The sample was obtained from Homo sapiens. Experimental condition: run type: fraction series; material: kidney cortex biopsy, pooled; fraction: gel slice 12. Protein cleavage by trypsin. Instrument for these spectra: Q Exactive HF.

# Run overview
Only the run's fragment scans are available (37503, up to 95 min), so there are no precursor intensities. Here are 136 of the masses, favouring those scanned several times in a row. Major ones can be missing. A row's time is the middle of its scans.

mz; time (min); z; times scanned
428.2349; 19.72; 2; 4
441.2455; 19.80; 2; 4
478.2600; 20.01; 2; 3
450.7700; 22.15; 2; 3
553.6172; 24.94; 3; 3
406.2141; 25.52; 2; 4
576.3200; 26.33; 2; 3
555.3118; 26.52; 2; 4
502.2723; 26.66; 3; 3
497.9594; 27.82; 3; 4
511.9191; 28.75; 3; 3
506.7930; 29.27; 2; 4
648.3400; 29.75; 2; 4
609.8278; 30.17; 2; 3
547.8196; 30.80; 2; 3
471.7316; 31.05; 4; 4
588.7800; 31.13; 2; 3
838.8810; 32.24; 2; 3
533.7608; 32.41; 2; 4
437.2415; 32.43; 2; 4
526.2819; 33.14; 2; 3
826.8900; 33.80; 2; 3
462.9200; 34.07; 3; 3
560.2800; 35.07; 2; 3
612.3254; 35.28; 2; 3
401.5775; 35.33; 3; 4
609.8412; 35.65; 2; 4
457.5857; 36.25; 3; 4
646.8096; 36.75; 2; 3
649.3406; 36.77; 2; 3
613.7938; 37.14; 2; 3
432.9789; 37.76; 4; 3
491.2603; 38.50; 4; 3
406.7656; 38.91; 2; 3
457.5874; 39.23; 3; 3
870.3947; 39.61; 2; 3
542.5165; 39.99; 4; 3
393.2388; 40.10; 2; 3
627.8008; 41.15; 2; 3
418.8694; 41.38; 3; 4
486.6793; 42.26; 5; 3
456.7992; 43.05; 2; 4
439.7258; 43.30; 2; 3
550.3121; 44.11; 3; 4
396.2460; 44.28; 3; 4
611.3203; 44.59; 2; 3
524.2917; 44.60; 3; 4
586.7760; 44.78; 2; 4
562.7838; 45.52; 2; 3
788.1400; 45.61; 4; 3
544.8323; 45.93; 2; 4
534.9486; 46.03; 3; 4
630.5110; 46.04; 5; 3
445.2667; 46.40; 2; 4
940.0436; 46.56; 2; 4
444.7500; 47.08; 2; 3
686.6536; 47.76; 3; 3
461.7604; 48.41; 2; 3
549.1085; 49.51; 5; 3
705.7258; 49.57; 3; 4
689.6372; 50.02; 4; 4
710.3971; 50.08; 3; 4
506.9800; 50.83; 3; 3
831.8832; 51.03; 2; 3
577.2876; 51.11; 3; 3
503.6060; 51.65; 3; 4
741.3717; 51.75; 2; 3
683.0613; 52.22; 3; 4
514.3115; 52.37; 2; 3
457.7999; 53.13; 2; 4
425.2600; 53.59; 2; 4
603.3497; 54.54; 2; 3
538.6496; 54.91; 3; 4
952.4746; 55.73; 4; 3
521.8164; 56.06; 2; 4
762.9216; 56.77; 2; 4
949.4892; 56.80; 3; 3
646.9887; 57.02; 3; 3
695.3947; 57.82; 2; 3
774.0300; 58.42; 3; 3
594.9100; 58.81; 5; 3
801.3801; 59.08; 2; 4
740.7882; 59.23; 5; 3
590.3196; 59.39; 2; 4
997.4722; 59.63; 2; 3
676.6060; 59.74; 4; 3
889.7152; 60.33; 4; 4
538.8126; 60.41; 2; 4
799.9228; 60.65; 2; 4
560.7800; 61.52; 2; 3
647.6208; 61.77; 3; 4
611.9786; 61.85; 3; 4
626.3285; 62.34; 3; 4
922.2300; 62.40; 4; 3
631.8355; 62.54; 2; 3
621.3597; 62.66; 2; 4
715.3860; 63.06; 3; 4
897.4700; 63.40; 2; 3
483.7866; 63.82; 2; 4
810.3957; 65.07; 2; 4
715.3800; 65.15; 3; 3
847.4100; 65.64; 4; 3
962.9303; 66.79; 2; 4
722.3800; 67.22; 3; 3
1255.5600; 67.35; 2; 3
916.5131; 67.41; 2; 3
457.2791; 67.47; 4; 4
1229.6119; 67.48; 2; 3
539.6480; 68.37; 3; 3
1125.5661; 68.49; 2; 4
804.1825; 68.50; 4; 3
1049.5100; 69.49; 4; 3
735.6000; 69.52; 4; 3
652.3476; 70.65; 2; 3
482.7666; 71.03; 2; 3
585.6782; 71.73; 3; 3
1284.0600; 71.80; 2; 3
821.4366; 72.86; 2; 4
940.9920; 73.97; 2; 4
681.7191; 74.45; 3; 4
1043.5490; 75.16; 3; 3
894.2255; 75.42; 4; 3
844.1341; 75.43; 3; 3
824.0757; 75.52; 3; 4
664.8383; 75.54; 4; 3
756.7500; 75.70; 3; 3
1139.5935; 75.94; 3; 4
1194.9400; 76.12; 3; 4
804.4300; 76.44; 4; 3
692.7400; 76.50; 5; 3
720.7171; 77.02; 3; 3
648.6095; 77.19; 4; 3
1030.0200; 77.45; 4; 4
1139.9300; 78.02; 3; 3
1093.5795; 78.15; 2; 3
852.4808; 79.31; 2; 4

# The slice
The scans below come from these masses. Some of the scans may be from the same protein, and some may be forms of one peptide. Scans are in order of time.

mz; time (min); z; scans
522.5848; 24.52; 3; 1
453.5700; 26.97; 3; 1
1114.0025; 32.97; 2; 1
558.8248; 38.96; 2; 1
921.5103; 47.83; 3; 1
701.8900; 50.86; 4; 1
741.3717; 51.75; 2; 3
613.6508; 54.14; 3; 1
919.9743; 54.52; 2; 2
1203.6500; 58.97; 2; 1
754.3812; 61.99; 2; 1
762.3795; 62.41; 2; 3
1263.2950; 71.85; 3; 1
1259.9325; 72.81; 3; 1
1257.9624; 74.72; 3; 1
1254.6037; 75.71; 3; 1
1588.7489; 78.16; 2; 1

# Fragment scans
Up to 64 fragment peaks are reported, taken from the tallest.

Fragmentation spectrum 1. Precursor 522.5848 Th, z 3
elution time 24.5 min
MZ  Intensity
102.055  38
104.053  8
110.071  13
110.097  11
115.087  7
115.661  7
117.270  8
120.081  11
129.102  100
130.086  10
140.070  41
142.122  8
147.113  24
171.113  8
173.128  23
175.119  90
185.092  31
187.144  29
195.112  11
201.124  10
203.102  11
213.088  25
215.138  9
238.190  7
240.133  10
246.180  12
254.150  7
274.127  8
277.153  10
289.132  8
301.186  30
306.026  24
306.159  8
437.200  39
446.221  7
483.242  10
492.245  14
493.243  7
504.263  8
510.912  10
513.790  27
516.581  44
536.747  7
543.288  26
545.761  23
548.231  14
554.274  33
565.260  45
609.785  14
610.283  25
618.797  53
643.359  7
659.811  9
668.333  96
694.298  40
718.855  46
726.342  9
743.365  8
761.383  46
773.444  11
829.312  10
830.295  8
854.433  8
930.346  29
Ranking:
* ETVEREKEQMMR (confidence 0.99)
Identified fragments:
175.119 y1
306.159 y2
437.200 y3
565.260 y4
694.298 y5
554.274 y8^2
618.797 y9^2
668.333 y10^2
718.855 y11^2
289.132 y2-17
548.231 y4-17
545.761 y8-17^2
609.785 y9-18^2
610.283 y9-17^2
659.811 y10-17^2
213.088 b2-18
726.342 b6-18
854.433 b7-18
492.245 b8-18^2
102.055 a1
203.102 a2
516.581 precursor-18^3
173.128 int. TV-28
201.124 int. TV
543.288 int. EREK
104.053 imm. M

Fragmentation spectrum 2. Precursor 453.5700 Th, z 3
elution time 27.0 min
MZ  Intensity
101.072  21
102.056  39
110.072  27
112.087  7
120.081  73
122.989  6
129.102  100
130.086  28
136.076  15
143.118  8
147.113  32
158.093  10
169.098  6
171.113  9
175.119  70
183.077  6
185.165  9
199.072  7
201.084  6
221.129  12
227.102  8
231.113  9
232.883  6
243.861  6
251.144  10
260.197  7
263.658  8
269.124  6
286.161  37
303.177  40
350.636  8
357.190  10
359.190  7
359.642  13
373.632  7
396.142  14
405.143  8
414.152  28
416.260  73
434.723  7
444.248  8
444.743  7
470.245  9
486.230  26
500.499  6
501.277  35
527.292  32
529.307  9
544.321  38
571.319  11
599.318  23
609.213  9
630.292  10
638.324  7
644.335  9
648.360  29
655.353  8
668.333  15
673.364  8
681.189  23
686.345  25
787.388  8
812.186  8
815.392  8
Ranking:
* AERELSEQIQR (confidence 0.90)
Identified fragments:
175.119 y1
303.177 y2
416.260 y3
544.321 y4
673.364 y5
644.335 y10^2
201.084 b2
357.190 b3
486.230 b4
599.318 b5
686.345 b6
815.392 b7
158.093 y1-17
527.292 y4-17
655.353 y5-18
183.077 b2-18
668.333 b6-18
571.319 a5
101.072 imm. Q
102.056 imm. E
112.087 imm. R-17

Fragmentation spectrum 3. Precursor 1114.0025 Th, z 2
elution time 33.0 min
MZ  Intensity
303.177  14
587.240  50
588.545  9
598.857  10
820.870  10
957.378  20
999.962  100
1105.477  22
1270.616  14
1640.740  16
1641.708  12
Ranking:
* [+42.0106]-ADSRDPASDQMQHWKEQR (confidence 0.60)
* none of these (confidence 0.40)
Identified fragments:
303.177 y2
1270.616 y9
1640.740 y13
820.870 y13^2
999.962 y16^2
587.240 b5
957.378 b9
1105.477 precursor-17^2

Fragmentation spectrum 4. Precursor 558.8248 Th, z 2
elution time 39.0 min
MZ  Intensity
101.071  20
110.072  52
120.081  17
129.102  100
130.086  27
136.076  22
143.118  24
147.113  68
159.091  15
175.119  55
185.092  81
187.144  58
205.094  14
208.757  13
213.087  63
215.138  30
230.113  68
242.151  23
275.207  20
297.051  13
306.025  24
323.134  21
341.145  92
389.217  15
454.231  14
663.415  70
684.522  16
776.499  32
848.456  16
Ranking:
* [+26.0157]-DAQIFIQKK (confidence 0.40)
* [+26.0157]-DAQLFIQKK (confidence 0.40)
* none of these (confidence 0.20)
The I/L forms fit the peaks equally well.
Identified fragments for the first candidate:
147.113 y1
275.207 y2
663.415 y5
776.499 y6
213.087 b2
341.145 b3
454.231 b4
129.102 y1-18
130.086 y1-17
323.134 b3-18
185.092 a2
242.151 int. QI
389.217 int. QIF
101.071 imm. Q
120.081 imm. F

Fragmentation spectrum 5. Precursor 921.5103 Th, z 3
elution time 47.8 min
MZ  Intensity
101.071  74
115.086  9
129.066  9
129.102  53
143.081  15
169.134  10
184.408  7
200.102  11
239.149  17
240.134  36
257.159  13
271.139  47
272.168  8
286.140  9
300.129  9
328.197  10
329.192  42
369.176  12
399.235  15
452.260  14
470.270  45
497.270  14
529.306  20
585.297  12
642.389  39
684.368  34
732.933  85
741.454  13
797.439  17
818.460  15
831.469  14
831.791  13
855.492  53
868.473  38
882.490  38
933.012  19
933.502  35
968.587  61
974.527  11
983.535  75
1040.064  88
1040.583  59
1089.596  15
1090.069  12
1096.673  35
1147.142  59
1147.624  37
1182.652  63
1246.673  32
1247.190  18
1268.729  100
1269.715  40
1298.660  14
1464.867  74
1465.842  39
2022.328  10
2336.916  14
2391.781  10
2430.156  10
Ranking:
* AAQKADVLTTGAGNPVGDKLNVITVGPR (confidence 0.99)
Identified fragments:
272.168 y2
329.192 y3
529.306 y5
642.389 y6
741.454 y7
855.492 y8
968.587 y9
1096.673 y10
1268.729 y12
1464.867 y14
732.933 y14^2
818.460 y16^2
882.490 y18^2
933.012 y19^2
983.535 y20^2
1040.064 y21^2
1089.596 y22^2
1147.142 y23^2
1182.652 y24^2
1246.673 y25^2
143.081 b2
271.139 b3
399.235 b4
470.270 b5
585.297 b6
684.368 b7
797.439 b8
1298.660 b14
974.527 y20-18^2
452.260 b5-18
115.086 a2
129.066 int. GA
200.102 int. AQ
257.159 int. QK
286.140 int. ADV
300.129 int. GAGN
328.197 int. AQK
369.176 int. PVGD
497.270 int. PVGDK
101.071 imm. Q

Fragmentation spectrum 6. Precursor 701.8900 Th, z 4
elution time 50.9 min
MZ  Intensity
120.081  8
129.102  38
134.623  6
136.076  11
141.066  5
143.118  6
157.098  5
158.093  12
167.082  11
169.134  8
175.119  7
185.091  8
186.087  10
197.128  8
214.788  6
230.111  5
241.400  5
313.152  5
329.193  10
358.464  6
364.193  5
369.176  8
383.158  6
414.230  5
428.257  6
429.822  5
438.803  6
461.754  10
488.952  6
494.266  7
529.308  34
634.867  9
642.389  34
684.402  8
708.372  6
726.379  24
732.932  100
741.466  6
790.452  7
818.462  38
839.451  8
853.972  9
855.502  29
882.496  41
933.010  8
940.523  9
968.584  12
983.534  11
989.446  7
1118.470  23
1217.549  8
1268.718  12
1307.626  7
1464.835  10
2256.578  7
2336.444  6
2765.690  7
Compared with scan 5, the neutral mass is about 42.02 Da heavier. The peaks in common include scan 5's y9, y12, y14, y14^2, y16^2, y18^2, y19^2 and y20^2. Moved by the same mass: that scan's b3 to 313.152, b7 to 726.379, b8 to 839.451.
Ranking:
* [+42.0106]-AAQKADVLTTGAGNPVGDKLNVITVGPR (confidence 0.80)
* none of these (confidence 0.20)
Identified fragments:
175.119 y1
329.193 y3
428.257 y4
529.308 y5
642.389 y6
741.466 y7
855.502 y8
968.584 y9
1268.718 y12
634.867 y12^2
684.402 y13^2
1464.835 y14
732.932 y14^2
488.952 y14^3
818.462 y16^2
853.972 y17^2
882.496 y18^2
933.010 y19^2
983.534 y20^2
185.091 b2
313.152 b3
726.379 b7
839.451 b8
940.523 b9
158.093 y1-17
167.082 b2-18
494.266 b5-18
708.372 b7-18
461.754 b9-18^2
157.098 a2
169.134 int. PV-28
186.087 int. GAG
197.128 int. PV
230.111 int. TGA
369.176 int. PVGD
414.230 int. KADV

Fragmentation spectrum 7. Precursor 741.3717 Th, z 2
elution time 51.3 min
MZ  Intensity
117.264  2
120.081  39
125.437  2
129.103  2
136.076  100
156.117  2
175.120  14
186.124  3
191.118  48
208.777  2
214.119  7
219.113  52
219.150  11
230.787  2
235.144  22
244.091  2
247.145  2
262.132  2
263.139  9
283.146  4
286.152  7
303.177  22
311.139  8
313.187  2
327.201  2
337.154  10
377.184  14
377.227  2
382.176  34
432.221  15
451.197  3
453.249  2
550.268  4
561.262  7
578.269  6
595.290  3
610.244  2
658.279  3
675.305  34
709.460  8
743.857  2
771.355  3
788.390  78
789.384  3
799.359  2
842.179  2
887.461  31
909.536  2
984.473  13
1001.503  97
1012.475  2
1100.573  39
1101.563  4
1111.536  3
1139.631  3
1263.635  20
Ranking:
* AFYVNVLNEEQR (confidence 0.99)
Identified fragments:
175.120 y1
303.177 y2
432.221 y3
561.262 y4
675.305 y5
788.390 y6
887.461 y7
1001.503 y8
1100.573 y9
1263.635 y10
219.113 b2
382.176 b3
595.290 b5
286.152 y2-17
658.279 y5-17
984.473 y8-17
578.269 b5-17
191.118 a2
186.124 int. VN-28
214.119 int. VN
235.144 int. YV-28
244.091 int. NE
263.139 int. YV
283.146 int. FY-28
311.139 int. FY
313.187 int. VNV
327.201 int. NVL
377.184 int. YVN
120.081 imm. F
136.076 imm. Y

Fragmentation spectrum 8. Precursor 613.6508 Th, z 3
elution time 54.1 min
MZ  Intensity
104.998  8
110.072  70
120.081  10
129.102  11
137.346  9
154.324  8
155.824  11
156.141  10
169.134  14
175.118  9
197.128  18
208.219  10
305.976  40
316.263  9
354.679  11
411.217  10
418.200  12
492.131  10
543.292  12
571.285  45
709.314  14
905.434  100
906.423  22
Ranking:
* [+26.0157]-LGPNYLHIPVNC[+57.0215]PYR (confidence 0.40)
* none of these (confidence 0.60)
Identified fragments:
175.118 y1
709.314 y5
905.434 y7
197.128 b2
571.285 b5
411.217 b7^2
169.134 a2
543.292 a5
110.072 imm. H

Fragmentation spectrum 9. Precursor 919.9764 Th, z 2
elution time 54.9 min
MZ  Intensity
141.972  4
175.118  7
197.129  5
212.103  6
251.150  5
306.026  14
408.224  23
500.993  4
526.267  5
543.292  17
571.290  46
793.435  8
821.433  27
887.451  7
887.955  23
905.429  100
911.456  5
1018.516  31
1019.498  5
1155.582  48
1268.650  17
Ranking:
* [+26.0157]-LGPNYLHIPVNC[+57.0215]PYR (confidence 0.90)
Identified fragments:
175.118 y1
905.429 y7
1018.516 y8
1155.582 y9
1268.650 y10
197.129 b2
408.224 b4
571.290 b5
821.433 b7
543.292 a5
793.435 a7
911.456 precursor-17^2
212.103 int. PN
251.150 int. LH

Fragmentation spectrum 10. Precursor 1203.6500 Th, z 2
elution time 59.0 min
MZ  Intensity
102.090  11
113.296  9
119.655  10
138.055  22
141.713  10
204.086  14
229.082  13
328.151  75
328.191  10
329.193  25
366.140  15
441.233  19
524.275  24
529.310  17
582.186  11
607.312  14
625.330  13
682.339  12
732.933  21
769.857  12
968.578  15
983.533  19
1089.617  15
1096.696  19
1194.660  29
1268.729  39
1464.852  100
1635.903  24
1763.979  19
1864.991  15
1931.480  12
Compared with scan 5, this peptide measures about 356.22 Da lighter. Shared peaks include that scan's y5, y9, y10, y12, y14, y14^2, y20^2 and y22^2. Moved by the same mass: scan 5's b7 to 328.151 (b3 here).
Ranking:
* [+42.0106]-ADVLTTGAGNPVGDKLNVITVGPR (confidence 0.85)
* none of these (confidence 0.15)
Identified fragments:
329.193 y3
529.310 y5
968.578 y9
1096.696 y10
1268.729 y12
1464.852 y14
732.933 y14^2
1635.903 y16
1763.979 y18
983.533 y20^2
1089.617 y22^2
229.082 b2
328.151 b3
441.233 b4
524.275 b5-18
682.339 b7-18
1194.660 precursor-18^2

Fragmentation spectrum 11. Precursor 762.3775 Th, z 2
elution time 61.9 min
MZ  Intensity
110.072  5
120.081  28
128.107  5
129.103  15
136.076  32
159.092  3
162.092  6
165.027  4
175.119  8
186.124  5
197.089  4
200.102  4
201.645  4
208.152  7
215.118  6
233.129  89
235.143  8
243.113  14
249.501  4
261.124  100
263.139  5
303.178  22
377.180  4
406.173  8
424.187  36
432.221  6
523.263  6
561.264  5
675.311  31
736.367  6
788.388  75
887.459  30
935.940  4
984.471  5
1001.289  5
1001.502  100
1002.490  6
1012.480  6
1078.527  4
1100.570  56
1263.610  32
Compared with scan 7, the neutral mass is about 42.01 Da heavier. Shared peaks include that scan's y2, y3, y4, y5, y6, y7, y8 and y9. Shifted by that mass: that scan's b2 to 261.124, b3 to 424.187.
Ranking:
* [+42.0106]-AFYVNVLNEEQR (confidence 0.85)
* none of these (confidence 0.15)
Identified fragments:
175.119 y1
303.178 y2
432.221 y3
561.264 y4
675.311 y5
788.388 y6
887.459 y7
1001.502 y8
1100.570 y9
261.124 b2
424.187 b3
736.367 b6
984.471 y8-17
243.113 b2-18
406.173 b3-18
233.129 a2
235.143 int. YV-28
263.139 int. YV
377.180 int. YVN
120.081 imm. F
136.076 imm. Y

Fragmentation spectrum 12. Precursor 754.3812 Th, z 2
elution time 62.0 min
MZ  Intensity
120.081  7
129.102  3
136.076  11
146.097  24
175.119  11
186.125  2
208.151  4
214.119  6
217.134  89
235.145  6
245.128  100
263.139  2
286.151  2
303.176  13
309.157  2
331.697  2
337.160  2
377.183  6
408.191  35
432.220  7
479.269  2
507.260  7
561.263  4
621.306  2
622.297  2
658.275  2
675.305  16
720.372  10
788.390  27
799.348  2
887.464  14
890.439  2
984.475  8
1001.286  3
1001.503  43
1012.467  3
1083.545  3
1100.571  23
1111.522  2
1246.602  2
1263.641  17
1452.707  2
Against scan 7, this peptide measures about 26.02 Da heavier. Recurring here: that scan's y3, y4, y5, y6, y7, y8, y9 and y10. Moved by the same mass: scan 7's b2 to 245.128, b3 to 408.191, b5 to 621.306.
Ranking:
* [+26.0157]-AFYVNVLNEEQR (confidence 0.85)
* none of these (confidence 0.15)
Identified fragments:
175.119 y1
303.176 y2
432.220 y3
561.263 y4
675.305 y5
788.390 y6
887.464 y7
1001.503 y8
1100.571 y9
1263.641 y10
245.128 b2
408.191 b3
507.260 b4
621.306 b5
720.372 b6
286.151 y2-17
658.275 y5-17
984.475 y8-17
1083.545 y9-17
1246.602 y10-17
217.134 a2
479.269 a4
186.125 int. VN-28
214.119 int. VN
235.145 int. YV-28
263.139 int. YV
377.183 int. YVN
120.081 imm. F
136.076 imm. Y

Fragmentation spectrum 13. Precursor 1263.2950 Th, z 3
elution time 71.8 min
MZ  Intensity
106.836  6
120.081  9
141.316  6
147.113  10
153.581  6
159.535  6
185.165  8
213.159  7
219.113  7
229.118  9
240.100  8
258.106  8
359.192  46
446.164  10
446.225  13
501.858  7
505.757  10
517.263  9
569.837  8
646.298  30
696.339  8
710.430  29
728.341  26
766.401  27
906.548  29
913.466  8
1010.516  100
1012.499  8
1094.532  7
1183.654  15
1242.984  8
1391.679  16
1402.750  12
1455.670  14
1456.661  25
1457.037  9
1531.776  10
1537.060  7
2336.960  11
Ranking:
* LVLNRNPVNYFAEVEQIAFDPSNM[+15.9949]PPGIEASPDK (confidence 0.90)
Identified fragments:
147.113 y1
359.192 y3
446.225 y4
517.263 y5
646.298 y6
913.466 y9
1010.516 y10
505.757 y10^2
1455.670 y14
728.341 y14^2
213.159 b2
710.430 b6
906.548 b8
1183.654 b10
1391.679 y14-64
696.339 y14-64^2
185.165 a2
219.113 int. FA
229.118 int. EV
258.106 int. EQ
120.081 imm. F

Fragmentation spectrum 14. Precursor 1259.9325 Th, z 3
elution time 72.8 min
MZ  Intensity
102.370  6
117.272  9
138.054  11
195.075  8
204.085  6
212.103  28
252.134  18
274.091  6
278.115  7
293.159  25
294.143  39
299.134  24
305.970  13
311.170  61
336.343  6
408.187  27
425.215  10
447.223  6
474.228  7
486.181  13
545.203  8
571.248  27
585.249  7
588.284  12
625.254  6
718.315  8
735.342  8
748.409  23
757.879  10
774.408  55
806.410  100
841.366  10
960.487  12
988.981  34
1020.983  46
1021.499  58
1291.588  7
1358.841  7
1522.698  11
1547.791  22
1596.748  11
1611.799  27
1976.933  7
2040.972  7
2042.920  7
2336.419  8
Ranking:
* NPVNYFAEVEQIAFDPSNMPPGIEASPDKM[+15.9949]LQGR (confidence 0.90)
Identified fragments:
748.409 y6
960.487 y8
757.879 y14^2
1611.799 y15
806.410 y15^2
2040.972 y19
1020.983 y19^2
212.103 b2
311.170 b3
425.215 b4
588.284 b5
735.342 b6
1291.588 b11
774.408 y15-64^2
195.075 b2-17
293.159 b3-18
294.143 b3-17
408.187 b4-17
571.248 b5-17
718.315 b6-17
252.134 int. PPG
299.134 int. PSN
447.223 int. FAEV

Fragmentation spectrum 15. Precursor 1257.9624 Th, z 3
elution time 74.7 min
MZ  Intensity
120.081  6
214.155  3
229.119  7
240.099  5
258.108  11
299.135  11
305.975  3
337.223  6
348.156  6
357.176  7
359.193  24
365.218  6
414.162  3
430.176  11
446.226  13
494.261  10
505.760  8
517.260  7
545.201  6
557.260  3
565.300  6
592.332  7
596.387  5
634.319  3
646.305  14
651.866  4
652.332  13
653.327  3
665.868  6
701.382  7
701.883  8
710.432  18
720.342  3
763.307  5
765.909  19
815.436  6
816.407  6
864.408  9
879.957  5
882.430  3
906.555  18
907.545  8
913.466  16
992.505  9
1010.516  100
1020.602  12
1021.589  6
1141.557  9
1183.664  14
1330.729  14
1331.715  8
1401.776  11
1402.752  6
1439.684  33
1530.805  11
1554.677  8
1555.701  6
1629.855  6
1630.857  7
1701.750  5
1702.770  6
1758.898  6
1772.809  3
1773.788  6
Compared with scan 13, this peptide measures about 16.00 Da lighter. The peaks in common include scan 13's b10, y3, y4, y5, y6, y9, y10 and y10^2. Moved by the same mass, divided by the ion's charge: scan 13's y14 to 1439.684, y14^2 to 720.342.
Ranking:
* LVLNRNPVNYFAEVEQIAFDPSNMPPGIEASPDK (confidence 0.99)
Identified fragments:
359.193 y3
446.226 y4
517.260 y5
646.305 y6
816.407 y8
913.466 y9
1010.516 y10
505.760 y10^2
1141.557 y11
1439.684 y14
720.342 y14^2
1701.750 y16
1772.809 y17
596.387 b5
710.432 b6
906.555 b8
1020.602 b9
1183.664 b10
592.332 b10^2
1330.729 b11
665.868 b11^2
1401.776 b12
701.382 b12^2
1530.805 b13
765.909 b13^2
1629.855 b14
815.436 b14^2
1758.898 b15
879.957 b15^2
992.505 y10-18
229.119 int. EV
240.099 int. EQ-18
258.108 int. EQ
299.135 int. PSN
348.156 int. FAE
357.176 int. VEQ
365.218 int. PPGI
414.162 int. DPSN
430.176 int. PSNM
494.261 int. PPGIE
565.300 int. PPGIEA
120.081 imm. F
701.883 b12^2+i
1630.857 b14+i

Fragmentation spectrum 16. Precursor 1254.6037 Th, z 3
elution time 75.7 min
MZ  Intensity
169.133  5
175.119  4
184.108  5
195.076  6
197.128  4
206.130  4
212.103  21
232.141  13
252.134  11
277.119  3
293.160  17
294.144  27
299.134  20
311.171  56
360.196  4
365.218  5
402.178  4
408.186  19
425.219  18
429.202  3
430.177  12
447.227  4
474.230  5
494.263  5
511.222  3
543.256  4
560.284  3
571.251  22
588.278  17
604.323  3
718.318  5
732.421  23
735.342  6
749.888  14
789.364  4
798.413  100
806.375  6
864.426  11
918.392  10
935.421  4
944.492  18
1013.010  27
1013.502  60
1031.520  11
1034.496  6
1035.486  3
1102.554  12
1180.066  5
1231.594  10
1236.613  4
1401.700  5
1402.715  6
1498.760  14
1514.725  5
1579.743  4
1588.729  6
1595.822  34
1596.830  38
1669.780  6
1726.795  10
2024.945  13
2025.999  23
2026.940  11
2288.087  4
Compared with scan 14, the neutral mass is about 15.99 Da lighter. Shared peaks include that scan's b2, b3, b4, b5 and b6. Shifted by that mass, divided by the ion's charge: that scan's y6 to 732.421, y8 to 944.492, y14^2 to 749.888, y15 to 1595.822, y15^2 to 798.413.
Ranking:
* NPVNYFAEVEQIAFDPSNMPPGIEASPDKMLQGR (confidence 0.99)
Identified fragments:
175.119 y1
232.141 y2
360.196 y3
604.323 y5
732.421 y6
944.492 y8
1031.520 y9
1102.554 y10
1231.594 y11
1401.700 y13
1498.760 y14
749.888 y14^2
1595.822 y15
798.413 y15^2
1013.010 y19^2
212.103 b2
311.171 b3
425.219 b4
588.278 b5
735.342 b6
806.375 b7
935.421 b8
1034.496 b9
1579.743 b29^2
1013.502 y9-18
195.076 b2-17
293.160 b3-18
294.144 b3-17
408.186 b4-17
571.251 b5-17
718.318 b6-17
789.364 b7-17
918.392 b8-17
184.108 a2
560.284 a5
169.133 int. PV-28
197.128 int. PV
252.134 int. PPG
299.134 int. PSN
365.218 int. PPGI
430.177 int. PSNM
494.263 int. PPGIE
511.222 int. YFAE
1402.715 y13+i
1596.830 y15+i

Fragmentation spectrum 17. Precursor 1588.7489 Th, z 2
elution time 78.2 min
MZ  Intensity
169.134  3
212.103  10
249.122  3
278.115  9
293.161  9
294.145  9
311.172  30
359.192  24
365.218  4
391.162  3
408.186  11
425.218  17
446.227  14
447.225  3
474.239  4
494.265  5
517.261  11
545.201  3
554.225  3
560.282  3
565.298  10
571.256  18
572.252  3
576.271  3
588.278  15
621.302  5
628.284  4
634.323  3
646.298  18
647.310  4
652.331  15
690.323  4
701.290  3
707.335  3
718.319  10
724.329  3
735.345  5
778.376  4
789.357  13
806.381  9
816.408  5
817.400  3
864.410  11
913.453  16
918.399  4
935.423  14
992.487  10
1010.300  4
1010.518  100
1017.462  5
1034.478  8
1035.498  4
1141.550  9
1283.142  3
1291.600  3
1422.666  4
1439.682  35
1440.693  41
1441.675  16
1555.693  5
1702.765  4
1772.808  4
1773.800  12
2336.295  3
Against scan 16, the neutral mass is about 585.31 Da lighter. Recurring here: that scan's b2, b3, b4, b5, b6, b7 and b8. Moved by the same mass: scan 16's y8 to 359.192 (y3 here), y10 to 517.261 (y5 here), y11 to 646.298 (y6 here), y13 to 816.408 (y8 here), y14 to 913.453 (y9 here).
Ranking:
* NPVNYFAEVEQIAFDPSNMPPGIEASPDK (confidence 0.99)
Identified fragments:
359.192 y3
446.227 y4
517.261 y5
646.298 y6
816.408 y8
913.453 y9
1010.518 y10
1141.550 y11
1439.682 y14
1772.808 y17
212.103 b2
311.172 b3
425.218 b4
588.278 b5
735.345 b6
806.381 b7
935.423 b8
1291.600 b11
628.284 y6-18
1422.666 y14-17
293.161 b3-18
294.145 b3-17
408.186 b4-17
571.256 b5-17
718.319 b6-17
789.357 b7-17
918.399 b8-17
1017.462 b9-17
560.282 a5
278.115 int. NY
365.218 int. PPGI
447.225 int. FAEV
565.298 int. PPGIEA
621.302 int. PVNYF
1440.693 y14+i

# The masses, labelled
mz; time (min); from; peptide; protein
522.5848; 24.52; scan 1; ETVEREKEQMMR; EZR
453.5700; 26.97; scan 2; AERELSEQIQR; EZR
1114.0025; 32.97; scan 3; [+42.0106]-ADSRDPASDQMQHWKEQR (uncertain); CAT, if the peptide is right
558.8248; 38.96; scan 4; [+26.0157]-DAQIFIQKK (only a guess); CAT, if the peptide is right
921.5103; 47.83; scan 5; AAQKADVLTTGAGNPVGDKLNVITVGPR; CAT
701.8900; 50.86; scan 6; [+42.0106]-AAQKADVLTTGAGNPVGDKLNVITVGPR (uncertain); CAT, if the peptide is right
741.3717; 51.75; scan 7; AFYVNVLNEEQR; CAT
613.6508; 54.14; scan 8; [+26.0157]-LGPNYLHIPVNC[+57.0215]PYR (only a guess); CAT, if the peptide is right
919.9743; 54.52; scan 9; [+26.0157]-LGPNYLHIPVNC[+57.0215]PYR; CAT
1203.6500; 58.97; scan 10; [+42.0106]-ADVLTTGAGNPVGDKLNVITVGPR; CAT
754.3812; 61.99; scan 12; [+26.0157]-AFYVNVLNEEQR; CAT
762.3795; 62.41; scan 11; [+42.0106]-AFYVNVLNEEQR; CAT
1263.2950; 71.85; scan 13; LVLNRNPVNYFAEVEQIAFDPSNM[+15.9949]PPGIEASPDK; CAT
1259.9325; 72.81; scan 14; NPVNYFAEVEQIAFDPSNMPPGIEASPDKM[+15.9949]LQGR; CAT
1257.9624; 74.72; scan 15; LVLNRNPVNYFAEVEQIAFDPSNMPPGIEASPDK; CAT
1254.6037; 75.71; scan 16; NPVNYFAEVEQIAFDPSNMPPGIEASPDKMLQGR; CAT
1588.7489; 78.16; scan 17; NPVNYFAEVEQIAFDPSNMPPGIEASPDK; CAT

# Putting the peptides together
- Scans 1 and 2: 2 peptides of Ezrin (EZR, P15311). These scans cover residues 331-342 and 361-371 of its 586 residues.
- Scans 5, 7, 9, 10, 11, 12, 13, 14, 15, 16 and 17: 7 peptides of Catalase (CAT, P04040). These scans cover residues 20-47, 316-354, 366-380 and 445-456 of its 527 residues. Scans 3, 4, 6 and 8 may belong here too.